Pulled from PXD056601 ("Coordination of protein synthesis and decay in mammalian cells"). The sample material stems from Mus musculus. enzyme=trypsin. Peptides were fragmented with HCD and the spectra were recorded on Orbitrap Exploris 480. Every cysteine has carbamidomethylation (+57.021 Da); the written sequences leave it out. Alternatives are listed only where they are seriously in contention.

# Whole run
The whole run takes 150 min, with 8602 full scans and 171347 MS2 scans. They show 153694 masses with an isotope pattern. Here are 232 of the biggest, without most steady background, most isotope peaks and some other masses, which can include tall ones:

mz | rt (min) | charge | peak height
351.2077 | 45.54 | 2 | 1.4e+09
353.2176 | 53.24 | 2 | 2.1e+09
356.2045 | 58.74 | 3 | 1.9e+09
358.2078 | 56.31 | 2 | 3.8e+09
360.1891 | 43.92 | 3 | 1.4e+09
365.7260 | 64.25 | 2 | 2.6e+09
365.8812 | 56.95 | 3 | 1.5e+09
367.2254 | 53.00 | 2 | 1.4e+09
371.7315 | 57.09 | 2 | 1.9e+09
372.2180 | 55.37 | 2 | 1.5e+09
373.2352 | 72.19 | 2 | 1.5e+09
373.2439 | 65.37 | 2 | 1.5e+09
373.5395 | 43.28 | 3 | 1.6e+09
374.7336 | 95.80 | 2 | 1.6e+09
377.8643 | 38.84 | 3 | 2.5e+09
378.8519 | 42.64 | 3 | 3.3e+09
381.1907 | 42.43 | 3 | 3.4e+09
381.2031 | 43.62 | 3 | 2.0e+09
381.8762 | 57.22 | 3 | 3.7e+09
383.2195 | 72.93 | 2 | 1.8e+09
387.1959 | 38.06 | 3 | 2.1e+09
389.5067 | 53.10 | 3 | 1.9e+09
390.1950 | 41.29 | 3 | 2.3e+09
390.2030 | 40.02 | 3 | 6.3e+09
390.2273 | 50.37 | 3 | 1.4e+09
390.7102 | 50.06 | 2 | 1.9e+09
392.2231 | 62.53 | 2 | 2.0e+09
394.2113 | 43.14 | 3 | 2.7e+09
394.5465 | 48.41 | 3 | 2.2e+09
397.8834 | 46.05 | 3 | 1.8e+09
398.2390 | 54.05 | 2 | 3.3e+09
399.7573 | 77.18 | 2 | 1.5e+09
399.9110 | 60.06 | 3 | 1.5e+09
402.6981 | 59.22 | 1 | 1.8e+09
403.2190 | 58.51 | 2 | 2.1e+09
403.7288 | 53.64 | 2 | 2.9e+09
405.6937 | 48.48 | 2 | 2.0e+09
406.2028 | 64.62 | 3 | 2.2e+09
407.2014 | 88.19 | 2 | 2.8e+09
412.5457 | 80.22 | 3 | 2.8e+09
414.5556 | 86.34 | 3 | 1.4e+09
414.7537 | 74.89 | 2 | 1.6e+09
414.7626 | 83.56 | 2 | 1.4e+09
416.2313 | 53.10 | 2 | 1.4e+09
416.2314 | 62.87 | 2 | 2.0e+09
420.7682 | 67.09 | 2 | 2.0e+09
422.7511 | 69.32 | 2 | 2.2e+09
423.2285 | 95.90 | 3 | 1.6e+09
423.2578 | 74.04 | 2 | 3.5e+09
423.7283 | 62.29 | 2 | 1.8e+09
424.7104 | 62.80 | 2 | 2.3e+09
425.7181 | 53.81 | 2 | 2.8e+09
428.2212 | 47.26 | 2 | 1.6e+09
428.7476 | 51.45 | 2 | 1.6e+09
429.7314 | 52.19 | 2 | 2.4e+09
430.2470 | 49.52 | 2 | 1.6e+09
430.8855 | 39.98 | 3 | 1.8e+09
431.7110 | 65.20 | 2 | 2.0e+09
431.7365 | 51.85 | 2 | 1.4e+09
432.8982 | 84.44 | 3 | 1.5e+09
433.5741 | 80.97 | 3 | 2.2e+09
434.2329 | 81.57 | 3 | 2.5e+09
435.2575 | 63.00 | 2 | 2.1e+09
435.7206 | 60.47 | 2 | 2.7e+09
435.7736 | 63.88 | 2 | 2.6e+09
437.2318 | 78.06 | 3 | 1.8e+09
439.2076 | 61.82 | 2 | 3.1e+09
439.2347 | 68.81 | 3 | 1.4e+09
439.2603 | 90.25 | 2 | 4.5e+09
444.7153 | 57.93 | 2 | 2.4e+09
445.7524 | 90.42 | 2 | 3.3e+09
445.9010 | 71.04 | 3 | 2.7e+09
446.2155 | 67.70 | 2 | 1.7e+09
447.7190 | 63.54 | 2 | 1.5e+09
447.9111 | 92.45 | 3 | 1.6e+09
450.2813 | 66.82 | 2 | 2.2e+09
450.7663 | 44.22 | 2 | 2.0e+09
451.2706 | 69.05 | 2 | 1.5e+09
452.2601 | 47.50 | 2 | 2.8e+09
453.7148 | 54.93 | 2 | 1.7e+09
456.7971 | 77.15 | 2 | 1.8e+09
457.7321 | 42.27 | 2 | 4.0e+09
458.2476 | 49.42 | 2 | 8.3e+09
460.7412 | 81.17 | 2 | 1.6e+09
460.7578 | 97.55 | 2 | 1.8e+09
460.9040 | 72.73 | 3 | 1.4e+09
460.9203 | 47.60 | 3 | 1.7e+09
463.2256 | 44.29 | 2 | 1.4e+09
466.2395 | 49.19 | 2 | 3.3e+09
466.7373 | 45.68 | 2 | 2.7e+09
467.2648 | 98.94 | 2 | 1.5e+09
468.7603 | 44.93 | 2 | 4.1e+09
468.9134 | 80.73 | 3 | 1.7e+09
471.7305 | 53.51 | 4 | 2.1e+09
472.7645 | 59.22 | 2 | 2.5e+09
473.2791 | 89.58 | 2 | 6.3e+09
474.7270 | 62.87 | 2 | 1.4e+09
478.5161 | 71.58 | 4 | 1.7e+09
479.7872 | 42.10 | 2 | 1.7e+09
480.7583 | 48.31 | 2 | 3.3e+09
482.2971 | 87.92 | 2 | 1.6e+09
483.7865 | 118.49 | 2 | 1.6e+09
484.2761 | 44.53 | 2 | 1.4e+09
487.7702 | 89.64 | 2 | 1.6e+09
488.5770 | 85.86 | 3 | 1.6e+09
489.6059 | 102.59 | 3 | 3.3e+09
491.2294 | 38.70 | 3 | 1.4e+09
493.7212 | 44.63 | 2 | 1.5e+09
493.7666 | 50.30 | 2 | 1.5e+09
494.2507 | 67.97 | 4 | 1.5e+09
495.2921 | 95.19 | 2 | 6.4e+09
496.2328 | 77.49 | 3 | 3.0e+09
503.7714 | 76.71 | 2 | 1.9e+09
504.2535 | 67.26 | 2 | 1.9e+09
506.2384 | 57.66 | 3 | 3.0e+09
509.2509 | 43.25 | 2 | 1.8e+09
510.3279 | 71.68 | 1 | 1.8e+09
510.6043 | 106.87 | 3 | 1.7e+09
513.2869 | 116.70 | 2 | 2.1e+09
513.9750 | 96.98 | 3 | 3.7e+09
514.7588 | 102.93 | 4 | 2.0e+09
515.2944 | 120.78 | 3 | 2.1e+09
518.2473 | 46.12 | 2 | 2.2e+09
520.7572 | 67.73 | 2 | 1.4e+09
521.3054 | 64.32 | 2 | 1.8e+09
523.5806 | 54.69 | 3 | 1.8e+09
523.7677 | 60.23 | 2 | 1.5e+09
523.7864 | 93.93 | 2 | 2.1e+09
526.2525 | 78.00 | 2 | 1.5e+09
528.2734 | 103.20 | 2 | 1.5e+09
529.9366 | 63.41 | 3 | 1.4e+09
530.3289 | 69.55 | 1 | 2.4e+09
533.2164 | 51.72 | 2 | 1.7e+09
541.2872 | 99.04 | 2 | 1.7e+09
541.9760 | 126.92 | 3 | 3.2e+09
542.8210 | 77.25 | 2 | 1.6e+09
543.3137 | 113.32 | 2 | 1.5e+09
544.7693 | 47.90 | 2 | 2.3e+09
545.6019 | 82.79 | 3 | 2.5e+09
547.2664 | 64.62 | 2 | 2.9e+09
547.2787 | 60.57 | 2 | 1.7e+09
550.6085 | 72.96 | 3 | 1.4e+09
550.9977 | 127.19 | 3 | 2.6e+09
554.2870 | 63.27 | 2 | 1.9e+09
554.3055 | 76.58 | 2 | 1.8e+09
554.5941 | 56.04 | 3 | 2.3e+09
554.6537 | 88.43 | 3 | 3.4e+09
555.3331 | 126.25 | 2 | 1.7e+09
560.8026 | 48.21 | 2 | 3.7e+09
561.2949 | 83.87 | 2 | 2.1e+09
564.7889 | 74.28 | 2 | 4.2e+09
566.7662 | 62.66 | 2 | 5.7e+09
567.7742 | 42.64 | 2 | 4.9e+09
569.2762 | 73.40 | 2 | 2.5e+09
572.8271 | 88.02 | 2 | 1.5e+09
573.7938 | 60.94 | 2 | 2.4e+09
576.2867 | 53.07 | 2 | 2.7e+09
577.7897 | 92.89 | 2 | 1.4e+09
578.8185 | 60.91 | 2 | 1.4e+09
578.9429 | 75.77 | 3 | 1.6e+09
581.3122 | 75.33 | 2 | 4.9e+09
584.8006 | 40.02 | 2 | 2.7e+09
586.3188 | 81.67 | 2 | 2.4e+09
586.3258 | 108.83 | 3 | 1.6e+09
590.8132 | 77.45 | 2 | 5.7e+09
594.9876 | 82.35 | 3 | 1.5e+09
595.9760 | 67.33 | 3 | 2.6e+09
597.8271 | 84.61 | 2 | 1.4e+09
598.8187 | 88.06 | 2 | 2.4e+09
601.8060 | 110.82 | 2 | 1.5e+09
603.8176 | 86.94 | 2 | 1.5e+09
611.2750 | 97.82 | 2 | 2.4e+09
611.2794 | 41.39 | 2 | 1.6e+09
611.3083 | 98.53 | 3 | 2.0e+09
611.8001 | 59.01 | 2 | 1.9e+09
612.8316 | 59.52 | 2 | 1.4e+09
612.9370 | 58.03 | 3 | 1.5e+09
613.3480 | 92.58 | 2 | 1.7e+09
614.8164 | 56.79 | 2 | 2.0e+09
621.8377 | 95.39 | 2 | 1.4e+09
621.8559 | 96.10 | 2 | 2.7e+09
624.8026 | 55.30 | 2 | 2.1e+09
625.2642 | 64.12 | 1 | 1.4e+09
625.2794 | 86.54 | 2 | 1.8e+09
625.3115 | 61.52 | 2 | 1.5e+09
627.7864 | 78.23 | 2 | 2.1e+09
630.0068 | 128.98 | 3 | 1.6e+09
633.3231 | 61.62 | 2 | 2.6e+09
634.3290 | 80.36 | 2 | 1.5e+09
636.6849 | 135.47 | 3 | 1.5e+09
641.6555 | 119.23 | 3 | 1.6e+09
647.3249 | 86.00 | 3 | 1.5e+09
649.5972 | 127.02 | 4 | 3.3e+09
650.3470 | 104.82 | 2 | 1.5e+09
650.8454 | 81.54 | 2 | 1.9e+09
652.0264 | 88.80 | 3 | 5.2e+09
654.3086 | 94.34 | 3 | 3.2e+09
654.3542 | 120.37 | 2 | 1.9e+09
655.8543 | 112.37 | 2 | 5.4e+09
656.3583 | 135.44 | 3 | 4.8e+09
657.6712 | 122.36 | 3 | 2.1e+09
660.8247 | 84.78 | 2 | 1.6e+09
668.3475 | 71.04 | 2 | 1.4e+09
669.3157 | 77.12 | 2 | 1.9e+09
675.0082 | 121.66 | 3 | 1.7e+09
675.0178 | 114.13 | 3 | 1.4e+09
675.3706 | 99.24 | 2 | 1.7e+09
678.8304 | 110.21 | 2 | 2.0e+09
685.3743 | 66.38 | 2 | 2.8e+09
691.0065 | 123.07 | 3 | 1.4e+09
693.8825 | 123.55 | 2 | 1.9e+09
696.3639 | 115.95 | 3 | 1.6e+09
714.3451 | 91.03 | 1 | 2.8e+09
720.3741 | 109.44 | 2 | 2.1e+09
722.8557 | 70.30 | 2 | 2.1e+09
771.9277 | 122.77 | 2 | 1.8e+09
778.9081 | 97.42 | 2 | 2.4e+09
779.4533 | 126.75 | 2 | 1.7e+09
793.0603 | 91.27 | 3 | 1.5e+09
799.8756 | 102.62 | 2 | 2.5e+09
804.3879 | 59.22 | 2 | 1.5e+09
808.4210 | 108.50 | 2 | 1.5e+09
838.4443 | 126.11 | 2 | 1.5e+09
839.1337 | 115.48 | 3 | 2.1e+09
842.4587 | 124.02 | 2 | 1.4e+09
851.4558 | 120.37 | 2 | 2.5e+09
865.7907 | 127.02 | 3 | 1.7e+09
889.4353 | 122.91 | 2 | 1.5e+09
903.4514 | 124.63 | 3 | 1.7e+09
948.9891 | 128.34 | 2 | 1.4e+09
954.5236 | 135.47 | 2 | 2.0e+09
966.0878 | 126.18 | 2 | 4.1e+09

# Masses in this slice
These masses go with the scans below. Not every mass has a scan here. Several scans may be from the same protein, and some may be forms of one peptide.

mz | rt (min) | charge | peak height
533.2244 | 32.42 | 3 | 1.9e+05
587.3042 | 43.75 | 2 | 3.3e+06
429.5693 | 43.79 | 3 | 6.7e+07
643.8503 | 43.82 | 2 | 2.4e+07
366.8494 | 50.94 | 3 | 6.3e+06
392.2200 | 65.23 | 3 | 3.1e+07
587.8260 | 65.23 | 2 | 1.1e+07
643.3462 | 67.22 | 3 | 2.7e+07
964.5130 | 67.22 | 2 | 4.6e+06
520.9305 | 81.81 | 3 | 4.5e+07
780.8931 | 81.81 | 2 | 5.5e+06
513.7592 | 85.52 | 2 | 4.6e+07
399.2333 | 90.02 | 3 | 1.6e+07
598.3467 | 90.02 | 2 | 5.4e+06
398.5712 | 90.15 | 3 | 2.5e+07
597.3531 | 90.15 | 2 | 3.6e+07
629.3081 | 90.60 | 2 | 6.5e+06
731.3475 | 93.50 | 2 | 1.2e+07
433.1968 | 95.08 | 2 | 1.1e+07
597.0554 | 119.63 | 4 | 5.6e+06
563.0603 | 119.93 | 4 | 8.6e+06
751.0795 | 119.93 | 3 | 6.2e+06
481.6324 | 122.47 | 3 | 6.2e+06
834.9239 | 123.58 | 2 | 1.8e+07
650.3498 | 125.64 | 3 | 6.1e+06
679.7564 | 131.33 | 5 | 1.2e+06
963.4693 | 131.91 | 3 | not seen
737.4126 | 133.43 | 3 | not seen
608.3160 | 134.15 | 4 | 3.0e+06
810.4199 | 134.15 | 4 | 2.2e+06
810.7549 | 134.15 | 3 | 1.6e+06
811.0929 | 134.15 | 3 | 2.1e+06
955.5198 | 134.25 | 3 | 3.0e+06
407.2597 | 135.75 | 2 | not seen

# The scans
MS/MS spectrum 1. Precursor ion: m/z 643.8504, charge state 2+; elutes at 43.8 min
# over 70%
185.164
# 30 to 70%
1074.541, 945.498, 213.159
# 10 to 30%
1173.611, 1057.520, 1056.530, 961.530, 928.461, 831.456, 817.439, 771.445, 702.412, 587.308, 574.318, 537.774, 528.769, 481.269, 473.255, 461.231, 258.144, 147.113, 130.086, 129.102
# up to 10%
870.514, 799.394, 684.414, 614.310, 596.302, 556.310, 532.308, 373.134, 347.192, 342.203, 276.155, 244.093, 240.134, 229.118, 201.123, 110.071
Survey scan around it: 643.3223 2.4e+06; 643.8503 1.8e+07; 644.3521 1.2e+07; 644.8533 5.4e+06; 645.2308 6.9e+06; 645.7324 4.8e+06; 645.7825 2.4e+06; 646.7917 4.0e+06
Possible identities:
1) IVENEKINAEK: 99%
Source protein: Protein dpy-30 homolog (Dpy30, Q99LT0)
Assigned peaks: 129.102: y1-H2O, 130.086: y1-NH3, 147.113: y1, 185.164: a2, 201.123: int. VE-CO, 213.159: b2, 229.118: int. VE, 244.093: int. EN, 258.144: y2-H2O, 276.155: y2, 342.203: b3, 347.192: y3, 373.134: int. ENE, 461.231: y4, 473.255: y8++, 528.769: y9-H2O++, 537.774: y9++, 556.310: y5-H2O, 574.318: y5, 587.308: y10++, 702.412: y6, 831.456: y7, 945.498: y8, 1056.530: y9-H2O, 1057.520: y9-NH3, 1074.541: y9, 1173.611: y10

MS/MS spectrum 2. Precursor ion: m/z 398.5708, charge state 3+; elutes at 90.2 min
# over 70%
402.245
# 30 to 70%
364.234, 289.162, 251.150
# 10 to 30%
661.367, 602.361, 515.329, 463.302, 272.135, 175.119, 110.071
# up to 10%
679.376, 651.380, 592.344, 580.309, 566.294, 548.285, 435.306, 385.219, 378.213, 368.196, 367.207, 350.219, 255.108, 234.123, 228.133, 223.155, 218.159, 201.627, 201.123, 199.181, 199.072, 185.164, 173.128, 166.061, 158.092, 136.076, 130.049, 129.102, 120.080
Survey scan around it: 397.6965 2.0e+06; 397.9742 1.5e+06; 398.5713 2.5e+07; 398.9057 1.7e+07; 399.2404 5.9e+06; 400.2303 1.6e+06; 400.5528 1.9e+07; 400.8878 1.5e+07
Possible identities:
1) LHLVESLLNR: 99%
Source protein: Proteasome adapter and scaffold protein ECM29 (Ecpas, Q6PDI5)
Assigned peaks: 110.071: immonium H, 158.092: y1-NH3, 173.128: int. SL-CO, 175.119: y1, 201.123: int. SL, 201.627: y3++, 223.155: a2, 228.133: int. LN, 251.150: b2, 272.135: y2-NH3, 289.162: y2, 350.219: int. HLV, 364.234: b3, 385.219: y3-NH3, 402.245: y3, 435.306: a4, 463.302: b4, 515.329: y4, 592.344: b5, 602.361: y5, 651.380: a6, 661.367: b6-H2O, 679.376: b6

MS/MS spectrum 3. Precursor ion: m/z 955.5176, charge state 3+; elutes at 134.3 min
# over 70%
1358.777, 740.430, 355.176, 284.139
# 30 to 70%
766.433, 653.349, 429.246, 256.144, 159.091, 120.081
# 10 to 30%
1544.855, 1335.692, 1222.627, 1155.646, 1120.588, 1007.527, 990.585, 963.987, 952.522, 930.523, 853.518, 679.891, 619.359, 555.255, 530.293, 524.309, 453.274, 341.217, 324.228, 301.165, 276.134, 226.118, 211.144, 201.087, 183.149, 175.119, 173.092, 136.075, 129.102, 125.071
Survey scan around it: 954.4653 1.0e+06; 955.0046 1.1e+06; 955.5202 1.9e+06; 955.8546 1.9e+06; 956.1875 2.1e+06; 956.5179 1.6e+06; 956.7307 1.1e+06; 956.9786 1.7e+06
Possible identities:
1) AEPWAPLLEAELWPSLAHLPLTPGQK: 90%
Source protein: Protein-glucosylgalactosylhydroxylysine glucosidase (Pgghg, Q8BP56)
Assigned peaks: 129.102: y1-H2O, 159.091: immonium W, 173.092: a2, 183.149: int. PL-CO, 201.087: b2, 211.144: int. PL, 256.144: int. PW-CO, 284.139: int. PW, 324.228: int. PLL, 355.176: int. PWA, 429.246: y4, 453.274: int. PLLE, 524.309: int. PLLEA, 530.293: y5, 555.255: b5, 619.359: int. PSLAHL, 653.349: int. PLLEAE, 679.891: y13++, 740.430: y7, 853.518: y8, 990.585: y9, 1007.527: b9, 1155.646: y21++, 1358.777: y13, 1544.855: y14

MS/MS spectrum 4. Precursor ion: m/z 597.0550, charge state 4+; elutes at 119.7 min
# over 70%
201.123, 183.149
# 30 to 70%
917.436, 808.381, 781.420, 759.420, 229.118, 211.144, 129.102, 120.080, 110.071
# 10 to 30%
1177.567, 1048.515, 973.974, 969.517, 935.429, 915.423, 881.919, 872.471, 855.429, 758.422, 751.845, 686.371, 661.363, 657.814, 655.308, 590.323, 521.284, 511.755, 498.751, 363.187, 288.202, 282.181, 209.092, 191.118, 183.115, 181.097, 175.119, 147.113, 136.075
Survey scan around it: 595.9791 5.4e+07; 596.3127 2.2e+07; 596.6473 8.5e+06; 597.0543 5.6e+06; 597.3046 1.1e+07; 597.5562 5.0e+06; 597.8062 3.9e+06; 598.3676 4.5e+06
Possible identities:
1) EVLPLAFLGMHEIADEEKSEK: 99%
Source protein: Proteasome adapter and scaffold protein ECM29 (Ecpas, Q6PDI5)
Assigned peaks: 110.071: immonium H, 120.080: immonium F, 129.102: y1-H2O, 147.113: y1, 183.149: int. LP-CO, 201.123: a2, 211.144: int. LP, 229.118: b2, 282.181: int. PLA, 363.187: y3, 511.755: y18++++, 657.814: y11++, 751.845: y13++, 808.381: y14++, 881.919: y15++, 917.436: y16++, 935.429: y8, 973.974: y17++, 1048.515: y9, 1177.567: y10

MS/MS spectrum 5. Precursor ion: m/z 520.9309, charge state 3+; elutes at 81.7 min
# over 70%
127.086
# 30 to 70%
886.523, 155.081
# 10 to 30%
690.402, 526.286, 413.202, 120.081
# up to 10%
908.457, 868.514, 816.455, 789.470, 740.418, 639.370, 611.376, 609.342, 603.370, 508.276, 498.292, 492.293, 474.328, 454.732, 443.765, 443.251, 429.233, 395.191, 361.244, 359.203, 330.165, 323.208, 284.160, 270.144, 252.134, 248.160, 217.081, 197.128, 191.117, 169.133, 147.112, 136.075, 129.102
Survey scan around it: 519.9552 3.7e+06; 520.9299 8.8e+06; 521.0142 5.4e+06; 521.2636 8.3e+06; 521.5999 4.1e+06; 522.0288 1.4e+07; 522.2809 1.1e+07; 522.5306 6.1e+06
Possible identities:
1) FASTVFPSDHIPSR: 60%
Source protein: Proteasome adapter and scaffold protein ECM29 (Ecpas, Q6PDI5), if the peptide is right
Assigned peaks: 120.081: immonium F, 191.117: a2, 359.203: y3, 454.732: y8++, 609.342: y5, 908.457: y8

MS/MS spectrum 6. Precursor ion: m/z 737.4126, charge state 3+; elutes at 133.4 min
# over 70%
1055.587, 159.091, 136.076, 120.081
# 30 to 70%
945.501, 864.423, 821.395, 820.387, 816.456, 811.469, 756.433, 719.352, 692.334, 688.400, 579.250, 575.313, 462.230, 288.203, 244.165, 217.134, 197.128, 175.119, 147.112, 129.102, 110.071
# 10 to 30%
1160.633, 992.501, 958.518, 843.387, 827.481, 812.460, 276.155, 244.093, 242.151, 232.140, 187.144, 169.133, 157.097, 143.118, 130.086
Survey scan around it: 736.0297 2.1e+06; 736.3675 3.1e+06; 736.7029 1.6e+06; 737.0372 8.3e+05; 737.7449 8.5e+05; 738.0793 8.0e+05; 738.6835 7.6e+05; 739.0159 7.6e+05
Possible identities:
1) QADVVLLGYPVPFPLTPDIR: 90%
Source protein: Protein-glucosylgalactosylhydroxylysine glucosidase (Pgghg, Q8BP56)
Assigned peaks: 120.081: immonium F, 136.076: immonium Y, 175.119: y1, 288.203: y2, 811.469: y7, 1055.587: y9
Probable second peptide in the scan: EQHLLDQLATLEQLLTEGR [z=3] - 232.140: y2, 462.230: y4, 575.313: y5, 688.400: y6, 816.456: y7, 864.423: b7, 945.501: y8

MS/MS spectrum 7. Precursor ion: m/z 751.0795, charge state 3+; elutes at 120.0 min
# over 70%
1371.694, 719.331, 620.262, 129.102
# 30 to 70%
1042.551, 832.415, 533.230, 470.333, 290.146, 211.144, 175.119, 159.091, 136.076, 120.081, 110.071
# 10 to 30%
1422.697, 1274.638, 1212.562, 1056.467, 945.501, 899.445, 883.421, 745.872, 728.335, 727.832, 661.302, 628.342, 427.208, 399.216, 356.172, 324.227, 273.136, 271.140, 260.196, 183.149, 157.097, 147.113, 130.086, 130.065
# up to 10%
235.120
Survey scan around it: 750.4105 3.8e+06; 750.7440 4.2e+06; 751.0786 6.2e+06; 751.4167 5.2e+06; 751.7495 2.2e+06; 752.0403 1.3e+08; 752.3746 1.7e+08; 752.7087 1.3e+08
Possible identities:
1) ATKEDRFQEFSDIVIPLIK isolated at M+2: 85%
Source protein: Proteasome adapter and scaffold protein ECM29 (Ecpas, Q6PDI5)
Assigned peaks: 120.081: immonium F, 129.102: y1-H2O, 130.086: y1-NH3, 147.113: y1, 260.196: y2, 273.136: b5++, 324.227: int. IPL, 470.333: y4, 661.302: b11-H2O++, 727.832: b12++, 728.335: b12++ isotope

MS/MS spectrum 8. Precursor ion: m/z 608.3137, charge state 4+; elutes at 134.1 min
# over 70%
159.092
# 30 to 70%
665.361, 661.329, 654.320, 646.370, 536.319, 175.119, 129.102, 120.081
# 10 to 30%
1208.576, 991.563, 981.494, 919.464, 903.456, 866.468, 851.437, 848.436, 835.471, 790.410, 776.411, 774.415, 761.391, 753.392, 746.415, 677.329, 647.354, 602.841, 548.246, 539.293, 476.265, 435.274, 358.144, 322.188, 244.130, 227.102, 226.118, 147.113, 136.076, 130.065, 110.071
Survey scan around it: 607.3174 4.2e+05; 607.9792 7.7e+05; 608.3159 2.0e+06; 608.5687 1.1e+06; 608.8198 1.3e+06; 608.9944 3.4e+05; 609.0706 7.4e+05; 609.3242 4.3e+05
Possible identities:
1) GRPLDDVIDKLPEMWETLFR: 90%
Source protein: Proteasome adapter and scaffold protein ECM29 (Ecpas, Q6PDI5)
Assigned peaks: 120.081: immonium F, 159.092: immonium W, 175.119: y1, 227.102: int. PE, 244.130: int. DK, 322.188: y2, 358.144: int. PEM, 435.274: y3, 536.319: y4, 539.293: b5, 602.841: b11-H2O++, 647.354: y5-H2O, 654.320: b6, 661.329: y10++, 665.361: y5, 753.392: b7, 790.410: b14++, 851.437: y6, 866.468: b8, 981.494: b9, 1208.576: y9
Probable second peptide in the scan: RFDEILEASDGIMVAR [z=3] - 476.265: y4, 548.246: b4, 646.370: y6, 774.415: b6, 903.456: b7, 919.464: y9

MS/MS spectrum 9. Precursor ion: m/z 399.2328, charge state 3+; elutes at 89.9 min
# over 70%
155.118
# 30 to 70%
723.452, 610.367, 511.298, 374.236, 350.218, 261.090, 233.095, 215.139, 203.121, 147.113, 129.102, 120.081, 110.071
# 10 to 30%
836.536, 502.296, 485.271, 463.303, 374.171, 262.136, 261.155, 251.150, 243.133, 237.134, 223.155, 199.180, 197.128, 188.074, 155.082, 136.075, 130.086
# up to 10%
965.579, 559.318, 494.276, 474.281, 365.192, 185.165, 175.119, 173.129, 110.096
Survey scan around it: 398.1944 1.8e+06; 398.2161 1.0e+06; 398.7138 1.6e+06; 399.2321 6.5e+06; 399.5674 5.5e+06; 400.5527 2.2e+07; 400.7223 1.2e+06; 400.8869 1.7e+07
Possible identities:
1) VMELLVHLNK: 99%
Source protein: Proteasome adapter and scaffold protein ECM29 (Ecpas, Q6PDI5)
Assigned peaks: 110.071: immonium H, 129.102: y1-H2O, 130.086: y1-NH3, 147.113: y1, 203.121: a2, 261.155: y2, 350.218: int. LVH, 365.192: int. HLN, 374.171: int. MEL, 374.236: y3, 463.303: int. LLVH, 474.281: y8-H2O++, 494.276: y4-NH3, 511.298: y4, 610.367: y5, 723.452: y6, 836.536: y7, 965.579: y8

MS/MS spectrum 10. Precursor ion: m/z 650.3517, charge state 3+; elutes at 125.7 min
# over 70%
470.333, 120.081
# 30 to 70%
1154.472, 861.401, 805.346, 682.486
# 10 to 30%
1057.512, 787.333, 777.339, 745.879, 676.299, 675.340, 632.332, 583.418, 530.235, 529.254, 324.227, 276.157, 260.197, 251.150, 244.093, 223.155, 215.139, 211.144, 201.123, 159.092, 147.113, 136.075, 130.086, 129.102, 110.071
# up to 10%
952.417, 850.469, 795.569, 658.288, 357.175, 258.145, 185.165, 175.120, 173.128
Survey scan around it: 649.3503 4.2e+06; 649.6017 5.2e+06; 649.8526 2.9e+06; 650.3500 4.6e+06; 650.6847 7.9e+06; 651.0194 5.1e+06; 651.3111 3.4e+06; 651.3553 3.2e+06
Possible identities:
1) EDRFQEFSDIVIPLIK: 99%
Source protein: Proteasome adapter and scaffold protein ECM29 (Ecpas, Q6PDI5)
Assigned peaks: 120.081: immonium F, 129.102: y1-H2O, 130.086: y1-NH3, 147.113: y1, 211.144: int. IP, 260.197: y2, 324.227: int. IPL, 470.333: y4, 530.235: b4-H2O, 583.418: y5, 658.288: b5-H2O, 676.299: b5, 682.486: y6, 787.333: b6-H2O, 795.569: y7, 805.346: b6, 952.417: b7, 1154.472: b9

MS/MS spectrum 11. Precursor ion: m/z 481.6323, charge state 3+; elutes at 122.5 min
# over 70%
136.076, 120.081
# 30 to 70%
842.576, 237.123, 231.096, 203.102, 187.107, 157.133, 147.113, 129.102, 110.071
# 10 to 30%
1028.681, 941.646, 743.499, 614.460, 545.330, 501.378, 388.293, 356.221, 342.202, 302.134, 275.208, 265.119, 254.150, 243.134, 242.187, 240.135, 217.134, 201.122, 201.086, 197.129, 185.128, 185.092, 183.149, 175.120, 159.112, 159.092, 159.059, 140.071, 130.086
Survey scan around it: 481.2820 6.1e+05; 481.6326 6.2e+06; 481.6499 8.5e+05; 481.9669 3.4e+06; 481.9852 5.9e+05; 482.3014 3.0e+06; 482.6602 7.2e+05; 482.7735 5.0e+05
Possible identities:
1) TEALSVVELLLKK: 99%
Source protein: Proteasome adapter and scaffold protein ECM29 (Ecpas, Q6PDI5)
Assigned peaks: 129.102: y1-H2O, 130.086: y1-NH3, 147.113: y1, 203.102: a2, 231.096: b2, 275.208: y2, 302.134: b3, 342.202: int. VEL, 356.221: int. ELL, 388.293: y3, 501.378: y4, 614.460: y5, 743.499: y6, 842.576: y7, 941.646: y8, 1028.681: y9

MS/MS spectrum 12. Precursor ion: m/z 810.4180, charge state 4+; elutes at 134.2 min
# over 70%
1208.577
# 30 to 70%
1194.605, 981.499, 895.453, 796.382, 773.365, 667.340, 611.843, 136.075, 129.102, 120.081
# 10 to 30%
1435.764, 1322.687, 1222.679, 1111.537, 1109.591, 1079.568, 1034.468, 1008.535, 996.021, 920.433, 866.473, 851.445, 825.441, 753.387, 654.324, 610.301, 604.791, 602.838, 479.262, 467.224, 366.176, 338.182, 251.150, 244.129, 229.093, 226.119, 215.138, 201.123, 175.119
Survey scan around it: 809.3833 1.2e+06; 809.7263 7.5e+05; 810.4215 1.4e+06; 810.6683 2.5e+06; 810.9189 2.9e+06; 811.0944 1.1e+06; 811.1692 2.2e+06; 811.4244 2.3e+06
Possible identities:
1) LHDLMYFNTLNNIDVIKDAIVESIEYR: 99%
Source protein: Cytosolic phospholipase A2 (Pla2g4a, P47713)
Assigned peaks: 120.081: immonium F, 136.075: immonium Y, 175.119: y1, 201.123: int. SI, 215.138: int. TL, 229.093: int. NN, 244.129: int. KD, 251.150: b2, 338.182: y2, 366.176: b3, 467.224: y3, 479.262: b4, 610.301: b5, 667.340: y5, 773.365: b6, 796.382: y6, 825.441: y14++, 895.453: y7, 920.433: b7, 996.021: y17++, 1008.535: y8, 1034.468: b8, 1079.568: y9, 1194.605: y10, 1322.687: y11, 1435.764: y12

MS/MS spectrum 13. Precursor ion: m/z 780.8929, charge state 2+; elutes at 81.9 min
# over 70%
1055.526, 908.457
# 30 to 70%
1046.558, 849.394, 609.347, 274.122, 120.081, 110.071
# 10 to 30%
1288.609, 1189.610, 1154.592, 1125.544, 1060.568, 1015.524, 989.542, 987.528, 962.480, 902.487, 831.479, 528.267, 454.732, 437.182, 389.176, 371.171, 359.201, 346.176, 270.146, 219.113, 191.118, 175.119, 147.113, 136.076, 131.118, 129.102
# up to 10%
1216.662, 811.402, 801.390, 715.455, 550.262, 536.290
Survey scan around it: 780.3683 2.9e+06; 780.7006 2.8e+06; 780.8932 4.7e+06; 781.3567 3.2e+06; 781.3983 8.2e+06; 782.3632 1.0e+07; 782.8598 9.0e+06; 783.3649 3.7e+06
Possible identities:
1) FASTVFPSDHIPSR: 99%
Source protein: Proteasome adapter and scaffold protein ECM29 (Ecpas, Q6PDI5)
Assigned peaks: 110.071: immonium H, 120.081: immonium F, 175.119: y1, 191.118: a2, 219.113: b2, 359.201: y3, 454.732: y8++, 528.267: y9++, 550.262: int. PSDHI, 609.347: y5, 811.402: y7, 908.457: y8, 1055.526: y9, 1154.592: y10
Probable second peptide in the scan: LCYYIGATDDAATK [z=2] - 147.113: y1, 274.122: b2, 437.182: b3, 849.394: y9, 962.480: y10, 1125.544: y11, 1288.609: y12

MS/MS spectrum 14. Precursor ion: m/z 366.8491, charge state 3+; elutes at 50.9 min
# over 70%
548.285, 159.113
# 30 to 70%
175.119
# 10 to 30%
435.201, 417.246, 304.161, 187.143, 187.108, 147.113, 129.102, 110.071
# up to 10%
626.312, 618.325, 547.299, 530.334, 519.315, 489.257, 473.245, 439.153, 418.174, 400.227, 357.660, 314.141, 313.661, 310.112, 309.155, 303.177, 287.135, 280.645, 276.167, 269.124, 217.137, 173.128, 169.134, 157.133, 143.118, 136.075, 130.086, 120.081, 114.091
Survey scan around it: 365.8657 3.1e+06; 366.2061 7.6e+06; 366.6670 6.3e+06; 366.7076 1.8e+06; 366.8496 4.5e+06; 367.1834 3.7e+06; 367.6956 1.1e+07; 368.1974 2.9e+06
Possible identities:
1) TLEEHWQR: 99%
Source protein: Ecotropic viral integration site 5 protein (Evi5, P97366)
Assigned peaks: 110.071: immonium H, 175.119: y1, 187.143: a2, 303.177: y2, 313.661: y4++, 489.257: y3, 626.312: y4

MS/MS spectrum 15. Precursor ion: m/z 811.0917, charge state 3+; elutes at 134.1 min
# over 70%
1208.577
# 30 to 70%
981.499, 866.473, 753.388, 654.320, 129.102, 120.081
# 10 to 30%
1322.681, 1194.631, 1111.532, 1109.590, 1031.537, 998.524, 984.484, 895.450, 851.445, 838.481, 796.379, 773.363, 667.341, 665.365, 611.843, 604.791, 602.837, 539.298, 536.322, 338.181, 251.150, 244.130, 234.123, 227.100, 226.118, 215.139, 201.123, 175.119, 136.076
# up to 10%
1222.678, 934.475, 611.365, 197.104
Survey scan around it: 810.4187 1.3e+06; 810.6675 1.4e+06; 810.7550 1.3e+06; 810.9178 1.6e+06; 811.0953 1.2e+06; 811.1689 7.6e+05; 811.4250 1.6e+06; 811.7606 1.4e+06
Possible identities:
1) GRPLDDVIDKLPEMWETLFR isolated at M+1: 99%
Source protein: Proteasome adapter and scaffold protein ECM29 (Ecpas, Q6PDI5)
Assigned peaks: 120.081: immonium F, 175.119: y1, 197.104: b2-NH3, 215.139: int. TL, 227.100: int. PE, 244.130: int. DK, 536.322: y4, 539.298: b5, 602.837: b11-H2O++, 604.791: y9++, 611.843: b11++, 654.320: b6, 665.365: y5, 753.388: b7, 838.481: a8, 851.445: y6, 866.473: b8, 981.499: b9, 1109.590: b10, 1111.532: y8, 1208.577: y9, 1222.678: b11

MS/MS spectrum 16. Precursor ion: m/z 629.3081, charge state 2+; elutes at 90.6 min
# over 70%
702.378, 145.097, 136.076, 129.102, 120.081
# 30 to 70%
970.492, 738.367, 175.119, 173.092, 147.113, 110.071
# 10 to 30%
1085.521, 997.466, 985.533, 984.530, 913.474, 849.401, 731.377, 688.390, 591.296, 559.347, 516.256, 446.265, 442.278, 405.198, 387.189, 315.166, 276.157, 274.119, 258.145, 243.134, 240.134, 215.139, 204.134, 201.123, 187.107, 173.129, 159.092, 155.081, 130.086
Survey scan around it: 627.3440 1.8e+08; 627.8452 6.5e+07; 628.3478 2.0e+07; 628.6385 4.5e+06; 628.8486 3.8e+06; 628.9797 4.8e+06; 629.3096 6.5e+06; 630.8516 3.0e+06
Possible identities:
1) TADGPNPWMLR: 99%
Source protein: U3 small nucleolar RNA-associated protein 14 homolog A (Utp14a, Q640M1)
Assigned peaks: 145.097: a2, 155.081: b2-H2O, 159.092: immonium W, 173.092: b2, 175.119: y1, 702.378: y5, 913.474: y7, 970.492: y8, 1085.521: y9

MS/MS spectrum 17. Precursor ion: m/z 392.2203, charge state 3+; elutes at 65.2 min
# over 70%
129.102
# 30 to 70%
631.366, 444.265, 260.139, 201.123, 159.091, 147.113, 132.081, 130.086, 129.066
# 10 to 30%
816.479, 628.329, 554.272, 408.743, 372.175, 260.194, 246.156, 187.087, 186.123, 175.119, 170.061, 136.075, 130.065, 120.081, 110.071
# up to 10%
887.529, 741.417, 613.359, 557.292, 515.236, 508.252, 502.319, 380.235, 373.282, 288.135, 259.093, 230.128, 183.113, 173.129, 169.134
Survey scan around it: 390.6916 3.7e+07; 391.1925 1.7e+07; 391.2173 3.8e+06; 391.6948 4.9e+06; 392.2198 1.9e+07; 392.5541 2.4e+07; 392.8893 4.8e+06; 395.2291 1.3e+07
Possible identities:
1) TWAGKEELLK: 99%
Source protein: Proteasome adapter and scaffold protein ECM29 (Ecpas, Q6PDI5)
Assigned peaks: 129.066: int. AG, 129.102: y1-H2O, 130.086: y1-NH3, 147.113: y1, 159.091: immonium W, 186.123: int. GK, 259.093: int. EE, 260.139: a2, 260.194: y2, 288.135: b2, 372.175: int. EEL, 373.282: y3, 380.235: y6++, 408.743: y7++, 444.265: y8++, 502.319: y4, 613.359: y5-H2O, 631.366: y5, 816.479: y7, 887.529: y8

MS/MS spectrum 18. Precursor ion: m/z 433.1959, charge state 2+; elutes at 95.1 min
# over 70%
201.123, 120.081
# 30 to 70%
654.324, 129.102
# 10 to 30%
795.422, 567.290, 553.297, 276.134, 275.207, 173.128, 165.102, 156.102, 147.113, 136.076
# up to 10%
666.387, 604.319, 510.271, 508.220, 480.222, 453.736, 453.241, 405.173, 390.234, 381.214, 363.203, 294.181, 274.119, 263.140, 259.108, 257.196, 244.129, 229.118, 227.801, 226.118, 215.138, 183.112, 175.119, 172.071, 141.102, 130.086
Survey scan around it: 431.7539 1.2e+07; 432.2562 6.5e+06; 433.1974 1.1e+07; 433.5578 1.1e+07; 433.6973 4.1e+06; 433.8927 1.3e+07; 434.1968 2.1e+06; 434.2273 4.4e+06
Possible identities: no reliable match

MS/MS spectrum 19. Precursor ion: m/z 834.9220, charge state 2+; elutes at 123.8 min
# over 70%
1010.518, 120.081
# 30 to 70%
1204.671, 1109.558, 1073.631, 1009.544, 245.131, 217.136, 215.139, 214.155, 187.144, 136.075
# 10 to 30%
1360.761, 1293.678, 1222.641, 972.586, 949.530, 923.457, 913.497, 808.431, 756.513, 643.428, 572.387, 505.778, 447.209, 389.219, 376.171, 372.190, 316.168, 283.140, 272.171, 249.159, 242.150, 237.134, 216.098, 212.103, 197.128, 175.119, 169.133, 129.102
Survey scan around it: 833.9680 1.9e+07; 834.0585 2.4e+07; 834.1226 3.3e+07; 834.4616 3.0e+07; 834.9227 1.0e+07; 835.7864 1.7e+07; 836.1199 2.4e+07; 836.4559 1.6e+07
Possible identities:
1) MLMALVSDSALFNTR: 99%
Source protein: Cytosolic phospholipase A2 (Pla2g4a, P47713)
Assigned peaks: 120.081: immonium F, 175.119: y1, 217.136: a2, 245.131: b2, 316.168: int. LMA, 376.171: b3, 447.209: b4, 808.431: y7, 923.457: y8, 1109.558: y10, 1222.641: y11, 1293.678: y12

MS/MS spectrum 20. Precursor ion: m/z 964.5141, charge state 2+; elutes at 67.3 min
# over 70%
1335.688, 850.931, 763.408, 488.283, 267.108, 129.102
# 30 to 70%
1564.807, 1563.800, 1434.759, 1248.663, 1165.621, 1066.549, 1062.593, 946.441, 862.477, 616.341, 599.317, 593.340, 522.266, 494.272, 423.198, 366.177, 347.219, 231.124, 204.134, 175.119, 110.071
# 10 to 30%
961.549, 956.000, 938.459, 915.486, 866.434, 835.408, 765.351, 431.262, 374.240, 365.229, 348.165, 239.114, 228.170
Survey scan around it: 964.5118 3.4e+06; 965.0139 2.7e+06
Possible identities:
1) VKHEVSGETVVFQGGGLGK: 99%
Source protein: Proteasome adapter and scaffold protein ECM29 (Ecpas, Q6PDI5)
Assigned peaks: 110.071: immonium H, 129.102: y1-H2O, 204.134: y2, 228.170: b2, 239.114: int. HE-CO, 267.108: int. HE, 347.219: b3-H2O, 348.165: int. HEV-H2O, 365.229: b3, 366.177: int. HEV, 374.240: y4, 431.262: y5, 488.283: y6, 494.272: b4, 593.340: b5, 599.317: y7-NH3, 616.341: y7, 763.408: y8, 850.931: y17++, 862.477: y9, 866.434: b8, 956.000: precursor-NH3++, 961.549: y10, 1062.593: y11, 1066.549: b10, 1165.621: b11, 1248.663: y13, 1335.688: y14, 1434.759: y15, 1563.800: y16, 1564.807: y16 isotope

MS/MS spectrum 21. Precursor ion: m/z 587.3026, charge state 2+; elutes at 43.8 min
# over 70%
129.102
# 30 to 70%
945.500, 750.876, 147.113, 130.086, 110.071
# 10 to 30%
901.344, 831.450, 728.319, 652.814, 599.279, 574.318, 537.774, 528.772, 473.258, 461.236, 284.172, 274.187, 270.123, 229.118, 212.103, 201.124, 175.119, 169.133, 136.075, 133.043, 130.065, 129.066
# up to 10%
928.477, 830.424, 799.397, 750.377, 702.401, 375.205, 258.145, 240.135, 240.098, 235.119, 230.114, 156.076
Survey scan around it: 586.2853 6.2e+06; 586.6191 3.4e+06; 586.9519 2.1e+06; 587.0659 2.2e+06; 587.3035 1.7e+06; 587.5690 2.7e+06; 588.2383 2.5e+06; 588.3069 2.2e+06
Relative to scan 1, this peptide measures about 113.10 Da lighter. Shared peaks include that scan's y1, y4, y5, y7, y8, y8++ and y9++.
Possible identities:
1) VENEKINAEK: 90%
Source protein: Protein dpy-30 homolog (Dpy30, Q99LT0)
Assigned peaks: 129.102: y1-H2O, 130.086: y1-NH3, 147.113: y1, 201.124: a2, 229.118: b2, 258.145: y2-H2O, 461.236: y4, 473.258: y8++, 528.772: y9-H2O++, 537.774: y9++, 574.318: y5, 831.450: y7, 928.477: y8-NH3, 945.500: y8

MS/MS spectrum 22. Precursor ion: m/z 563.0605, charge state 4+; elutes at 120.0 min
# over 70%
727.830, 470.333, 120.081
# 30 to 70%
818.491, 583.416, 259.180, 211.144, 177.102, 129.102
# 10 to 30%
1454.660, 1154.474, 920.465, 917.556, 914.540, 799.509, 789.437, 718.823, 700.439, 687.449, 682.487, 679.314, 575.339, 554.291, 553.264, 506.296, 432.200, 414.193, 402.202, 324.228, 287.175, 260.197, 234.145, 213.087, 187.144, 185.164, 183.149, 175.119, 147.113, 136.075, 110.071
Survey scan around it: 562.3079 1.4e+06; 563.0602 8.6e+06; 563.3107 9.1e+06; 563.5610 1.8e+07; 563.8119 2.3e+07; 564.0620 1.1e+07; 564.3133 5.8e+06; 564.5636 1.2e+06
Relative to scan 10, the neutral mass is about 300.18 Da heavier. Shared peaks include scan 10's y1, y2, y4, y5 and y6. Moved by the same mass: that scan's b9 to 1454.660 (b12 here).
Possible identities:
1) ATKEDRFQEFSDIVIPLIK: 90%
Source protein: Proteasome adapter and scaffold protein ECM29 (Ecpas, Q6PDI5)
Assigned peaks: 120.081: immonium F, 129.102: y1-H2O, 147.113: y1, 183.149: int. IP-CO, 187.144: y3++, 211.144: int. IP, 260.197: y2, 324.228: int. IPL, 470.333: y4, 553.264: b9++, 583.416: y5, 682.487: y6, 718.823: b12-H2O++, 727.830: b12++, 1454.660: b12

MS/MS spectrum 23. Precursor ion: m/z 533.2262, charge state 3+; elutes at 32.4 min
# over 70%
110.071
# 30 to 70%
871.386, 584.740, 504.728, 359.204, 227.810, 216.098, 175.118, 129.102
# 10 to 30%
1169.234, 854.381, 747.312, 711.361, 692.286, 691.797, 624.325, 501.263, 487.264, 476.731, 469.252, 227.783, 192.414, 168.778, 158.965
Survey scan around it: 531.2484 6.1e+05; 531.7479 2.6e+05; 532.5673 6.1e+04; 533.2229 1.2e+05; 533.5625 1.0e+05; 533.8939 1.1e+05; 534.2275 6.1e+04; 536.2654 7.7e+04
Possible identities:
1) SQDVCHCSHQPSR: 99%
Source protein: Protein moonraker (Kiaa0753, Q6A000)
Assigned peaks: 110.071: immonium H, 175.118: y1, 216.098: b2, 359.204: y3, 469.252: y4-H2O, 487.264: y4, 504.728: y8++, 584.740: y9++, 624.325: y5, 691.797: y11++, 711.361: y6, 747.312: y12-NH3++, 871.386: y7

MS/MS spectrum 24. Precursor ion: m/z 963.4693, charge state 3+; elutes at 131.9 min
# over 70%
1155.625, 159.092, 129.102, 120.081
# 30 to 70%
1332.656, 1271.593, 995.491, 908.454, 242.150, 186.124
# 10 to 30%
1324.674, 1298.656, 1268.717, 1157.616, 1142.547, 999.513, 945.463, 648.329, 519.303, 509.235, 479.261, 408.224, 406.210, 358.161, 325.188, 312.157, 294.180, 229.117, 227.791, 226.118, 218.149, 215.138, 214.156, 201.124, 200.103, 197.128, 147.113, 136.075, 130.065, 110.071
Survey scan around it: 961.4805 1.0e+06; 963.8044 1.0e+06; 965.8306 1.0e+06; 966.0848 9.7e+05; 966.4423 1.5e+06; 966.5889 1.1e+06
Possible identities:
1) VKPDVSELMFADWVEFSPYEIGMAK: 90%
Source protein: Cytosolic phospholipase A2 (Pla2g4a, P47713)
Assigned peaks: 120.081: immonium F, 129.102: y1-H2O, 136.075: immonium Y, 147.113: y1, 159.092: immonium W, 201.124: y2-NH3, 218.149: y2, 229.117: int. VE, 312.157: int. PDV, 406.210: y4, 519.303: y5, 648.329: y6, 908.454: y8, 995.491: y9, 999.513: b9, 1142.547: y10, 1271.593: y11, 1332.656: b12

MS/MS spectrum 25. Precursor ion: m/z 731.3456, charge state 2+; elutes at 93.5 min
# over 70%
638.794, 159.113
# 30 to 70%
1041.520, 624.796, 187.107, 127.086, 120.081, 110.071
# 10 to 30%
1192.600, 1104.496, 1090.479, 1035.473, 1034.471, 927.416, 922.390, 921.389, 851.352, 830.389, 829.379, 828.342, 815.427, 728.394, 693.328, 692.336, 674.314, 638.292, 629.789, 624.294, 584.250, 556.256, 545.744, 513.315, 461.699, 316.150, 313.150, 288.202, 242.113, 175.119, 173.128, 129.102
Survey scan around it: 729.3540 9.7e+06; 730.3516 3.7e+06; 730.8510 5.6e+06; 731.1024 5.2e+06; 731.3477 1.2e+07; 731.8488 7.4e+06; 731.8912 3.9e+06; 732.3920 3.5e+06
Possible identities:
1) ADFSPESPDLDLR: 90%
Source protein: Protein-glucosylgalactosylhydroxylysine glucosidase (Pgghg, Q8BP56)
Assigned peaks: 120.081: immonium F, 175.119: y1, 288.202: y2, 728.394: y6, 815.427: y7, 1041.520: y9

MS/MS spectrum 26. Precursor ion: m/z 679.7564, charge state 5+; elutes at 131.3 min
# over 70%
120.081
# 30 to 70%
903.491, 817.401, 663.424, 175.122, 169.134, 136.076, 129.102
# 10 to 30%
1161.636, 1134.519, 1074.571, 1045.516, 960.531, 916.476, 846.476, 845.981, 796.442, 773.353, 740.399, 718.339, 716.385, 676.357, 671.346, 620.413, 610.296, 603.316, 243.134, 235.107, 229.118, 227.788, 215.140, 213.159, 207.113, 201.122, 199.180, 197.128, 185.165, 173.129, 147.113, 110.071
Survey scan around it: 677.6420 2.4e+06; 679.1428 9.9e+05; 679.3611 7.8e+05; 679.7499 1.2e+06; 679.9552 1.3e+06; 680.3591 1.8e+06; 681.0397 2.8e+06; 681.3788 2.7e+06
Relative to scan 12, this peptide measures about 156.10 Da heavier. Shared peaks include that scan's b5, b6 and y1. Moved by the same mass, divided by the ion's charge: that scan's y14++ to 903.491 (y15++ here).
Possible identities:
1) LHDLMYFNTLNNIDVIKDAIVESIEYRR: 90%
Source protein: Cytosolic phospholipase A2 (Pla2g4a, P47713)
Assigned peaks: 110.071: immonium H, 120.081: immonium F, 136.076: immonium Y, 175.122: y1, 610.296: b5, 676.357: precursor-NH3^5, 716.385: y18+++, 773.353: b6, 796.442: y13++, 845.981: y14++, 846.476: y14++ isotope, 903.491: y15++

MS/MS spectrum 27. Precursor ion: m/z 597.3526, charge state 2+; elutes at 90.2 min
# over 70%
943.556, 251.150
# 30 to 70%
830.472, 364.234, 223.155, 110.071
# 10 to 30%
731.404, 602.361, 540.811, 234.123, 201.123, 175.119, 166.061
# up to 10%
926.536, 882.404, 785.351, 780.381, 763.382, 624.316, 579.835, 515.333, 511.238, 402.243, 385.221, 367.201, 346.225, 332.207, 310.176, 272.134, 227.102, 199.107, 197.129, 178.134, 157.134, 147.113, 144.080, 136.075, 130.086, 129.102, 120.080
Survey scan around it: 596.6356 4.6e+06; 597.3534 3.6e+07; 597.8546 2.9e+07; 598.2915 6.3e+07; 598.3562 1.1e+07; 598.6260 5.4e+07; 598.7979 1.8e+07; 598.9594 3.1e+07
Same neutral mass as scan 2, at another charge and at about the same time. Shared peaks include scan 2's b2, b3, y1, y3, y4 and y5.
Possible identities:
1) LHLVESLLNR: 99%
Source protein: Proteasome adapter and scaffold protein ECM29 (Ecpas, Q6PDI5)
Assigned peaks: 110.071: immonium H, 175.119: y1, 201.123: int. SL, 223.155: a2, 251.150: b2, 272.134: y2-NH3, 346.225: b3-H2O, 364.234: b3, 385.221: y3-NH3, 402.243: y3, 515.333: y4, 540.811: y9++, 602.361: y5, 731.404: y6, 830.472: y7, 926.536: y8-NH3, 943.556: y8

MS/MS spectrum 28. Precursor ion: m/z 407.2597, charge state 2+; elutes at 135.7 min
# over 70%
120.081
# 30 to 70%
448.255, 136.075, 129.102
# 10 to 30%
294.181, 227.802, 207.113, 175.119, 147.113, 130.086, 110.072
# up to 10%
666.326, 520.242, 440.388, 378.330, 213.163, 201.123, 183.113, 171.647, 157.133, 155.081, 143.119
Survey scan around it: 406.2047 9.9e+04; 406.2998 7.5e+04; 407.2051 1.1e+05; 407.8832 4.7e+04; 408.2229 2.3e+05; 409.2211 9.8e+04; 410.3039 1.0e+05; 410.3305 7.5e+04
Possible identities: unassigned

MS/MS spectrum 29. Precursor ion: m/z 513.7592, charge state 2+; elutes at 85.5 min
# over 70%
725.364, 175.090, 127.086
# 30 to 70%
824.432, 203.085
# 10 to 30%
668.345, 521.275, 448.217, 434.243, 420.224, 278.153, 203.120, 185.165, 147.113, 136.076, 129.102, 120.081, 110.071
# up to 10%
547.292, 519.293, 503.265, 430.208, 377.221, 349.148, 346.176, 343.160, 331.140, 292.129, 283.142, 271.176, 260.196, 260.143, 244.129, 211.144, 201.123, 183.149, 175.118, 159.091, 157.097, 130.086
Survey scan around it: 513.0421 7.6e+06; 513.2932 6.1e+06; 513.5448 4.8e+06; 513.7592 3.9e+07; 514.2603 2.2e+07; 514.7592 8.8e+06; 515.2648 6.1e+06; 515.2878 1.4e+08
Possible identities:
1) AMVGFSGVMK: 99%
Source protein: Cytosolic phospholipase A2 (Pla2g4a, P47713)
Assigned peaks: 120.081: immonium F, 129.102: y1-H2O, 130.086: y1-NH3, 147.113: y1, 157.097: int. VG, 175.090: a2, 203.085: b2, 244.129: int. SGV, 260.143: y2-H2O, 278.153: y2, 292.129: int. GFS, 349.148: int. GFSG, 377.221: y3, 434.243: y4, 503.265: y5-H2O, 521.275: y5, 668.345: y6, 725.364: y7, 824.432: y8

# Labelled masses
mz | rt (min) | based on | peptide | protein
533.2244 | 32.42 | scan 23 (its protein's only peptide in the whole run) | SQDVCHCSHQPSR | Kiaa0753 (rests on one peptide)
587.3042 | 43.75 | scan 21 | VENEKINAEK | Dpy30
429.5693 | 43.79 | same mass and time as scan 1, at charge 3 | IVENEKINAEK | Dpy30
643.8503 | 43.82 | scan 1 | IVENEKINAEK | Dpy30
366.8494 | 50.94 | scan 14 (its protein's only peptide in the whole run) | TLEEHWQR | Evi5 (rests on one peptide)
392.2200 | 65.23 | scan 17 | TWAGKEELLK | Ecpas
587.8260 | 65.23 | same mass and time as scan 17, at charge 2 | TWAGKEELLK | Ecpas
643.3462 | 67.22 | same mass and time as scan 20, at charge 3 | VKHEVSGETVVFQGGGLGK | Ecpas
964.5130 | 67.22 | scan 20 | VKHEVSGETVVFQGGGLGK | Ecpas
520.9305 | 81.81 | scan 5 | FASTVFPSDHIPSR (uncertain) | Ecpas, if the peptide is right
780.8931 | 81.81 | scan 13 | FASTVFPSDHIPSR | Ecpas
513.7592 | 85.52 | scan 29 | AMVGFSGVMK | Pla2g4a
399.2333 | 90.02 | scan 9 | VMELLVHLNK | Ecpas
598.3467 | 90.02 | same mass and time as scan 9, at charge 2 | VMELLVHLNK | Ecpas
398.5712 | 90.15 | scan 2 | LHLVESLLNR | Ecpas
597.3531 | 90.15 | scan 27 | LHLVESLLNR | Ecpas
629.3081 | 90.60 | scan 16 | TADGPNPWMLR | Utp14a
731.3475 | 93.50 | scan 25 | ADFSPESPDLDLR | Pgghg
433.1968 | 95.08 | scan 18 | unknown | -
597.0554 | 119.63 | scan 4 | EVLPLAFLGMHEIADEEKSEK | Ecpas
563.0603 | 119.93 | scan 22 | ATKEDRFQEFSDIVIPLIK | Ecpas
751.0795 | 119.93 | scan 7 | ATKEDRFQEFSDIVIPLIK isolated at M+2 | Ecpas
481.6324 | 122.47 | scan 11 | TEALSVVELLLKK | Ecpas
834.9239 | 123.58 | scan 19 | MLMALVSDSALFNTR | Pla2g4a
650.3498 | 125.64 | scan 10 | EDRFQEFSDIVIPLIK | Ecpas
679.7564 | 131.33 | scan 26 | LHDLMYFNTLNNIDVIKDAIVESIEYRR | Pla2g4a
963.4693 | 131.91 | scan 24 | VKPDVSELMFADWVEFSPYEIGMAK | Pla2g4a
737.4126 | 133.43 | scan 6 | QADVVLLGYPVPFPLTPDIR | Pgghg
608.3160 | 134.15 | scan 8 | GRPLDDVIDKLPEMWETLFR | Ecpas
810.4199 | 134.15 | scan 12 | LHDLMYFNTLNNIDVIKDAIVESIEYR | Pla2g4a
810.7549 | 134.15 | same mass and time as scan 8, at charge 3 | GRPLDDVIDKLPEMWETLFR | Ecpas
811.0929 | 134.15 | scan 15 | GRPLDDVIDKLPEMWETLFR isolated at M+1 | Ecpas
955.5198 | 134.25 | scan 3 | AEPWAPLLEAELWPSLAHLPLTPGQK | Pgghg
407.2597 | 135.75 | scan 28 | unknown | -

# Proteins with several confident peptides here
- Scans 1 and 21: 2 peptides of Protein dpy-30 homolog (Dpy30, Q99LT0). These scans cover residues 30-40 of its 99 residues.
- Scans 2, 4, 7, 8, 9, 10, 11, 13, 15, 17, 20, 22 and 27: 10 peptides of Proteasome adapter and scaffold protein ECM29 (Ecpas, Q6PDI5). These scans cover residues 52-61, 498-511, 833-842, 1033-1051, 1187-1206, 1475-1495, 1576-1585, 1640-1658 and 1780-1792 of its 1840 residues. Scan 5 may belong here too.
- Scans 3, 6 and 25: 3 peptides of Protein-glucosylgalactosylhydroxylysine glucosidase (Pgghg, Q8BP56). These scans cover residues 135-147, 498-517 and 650-675 of its 690 residues.
- Scans 12, 19, 24, 26 and 29: 5 peptides of Cytosolic phospholipase A2 (Pla2g4a, P47713). These scans cover residues 201-210, 334-358, 468-482 and 692-719 of its 748 residues.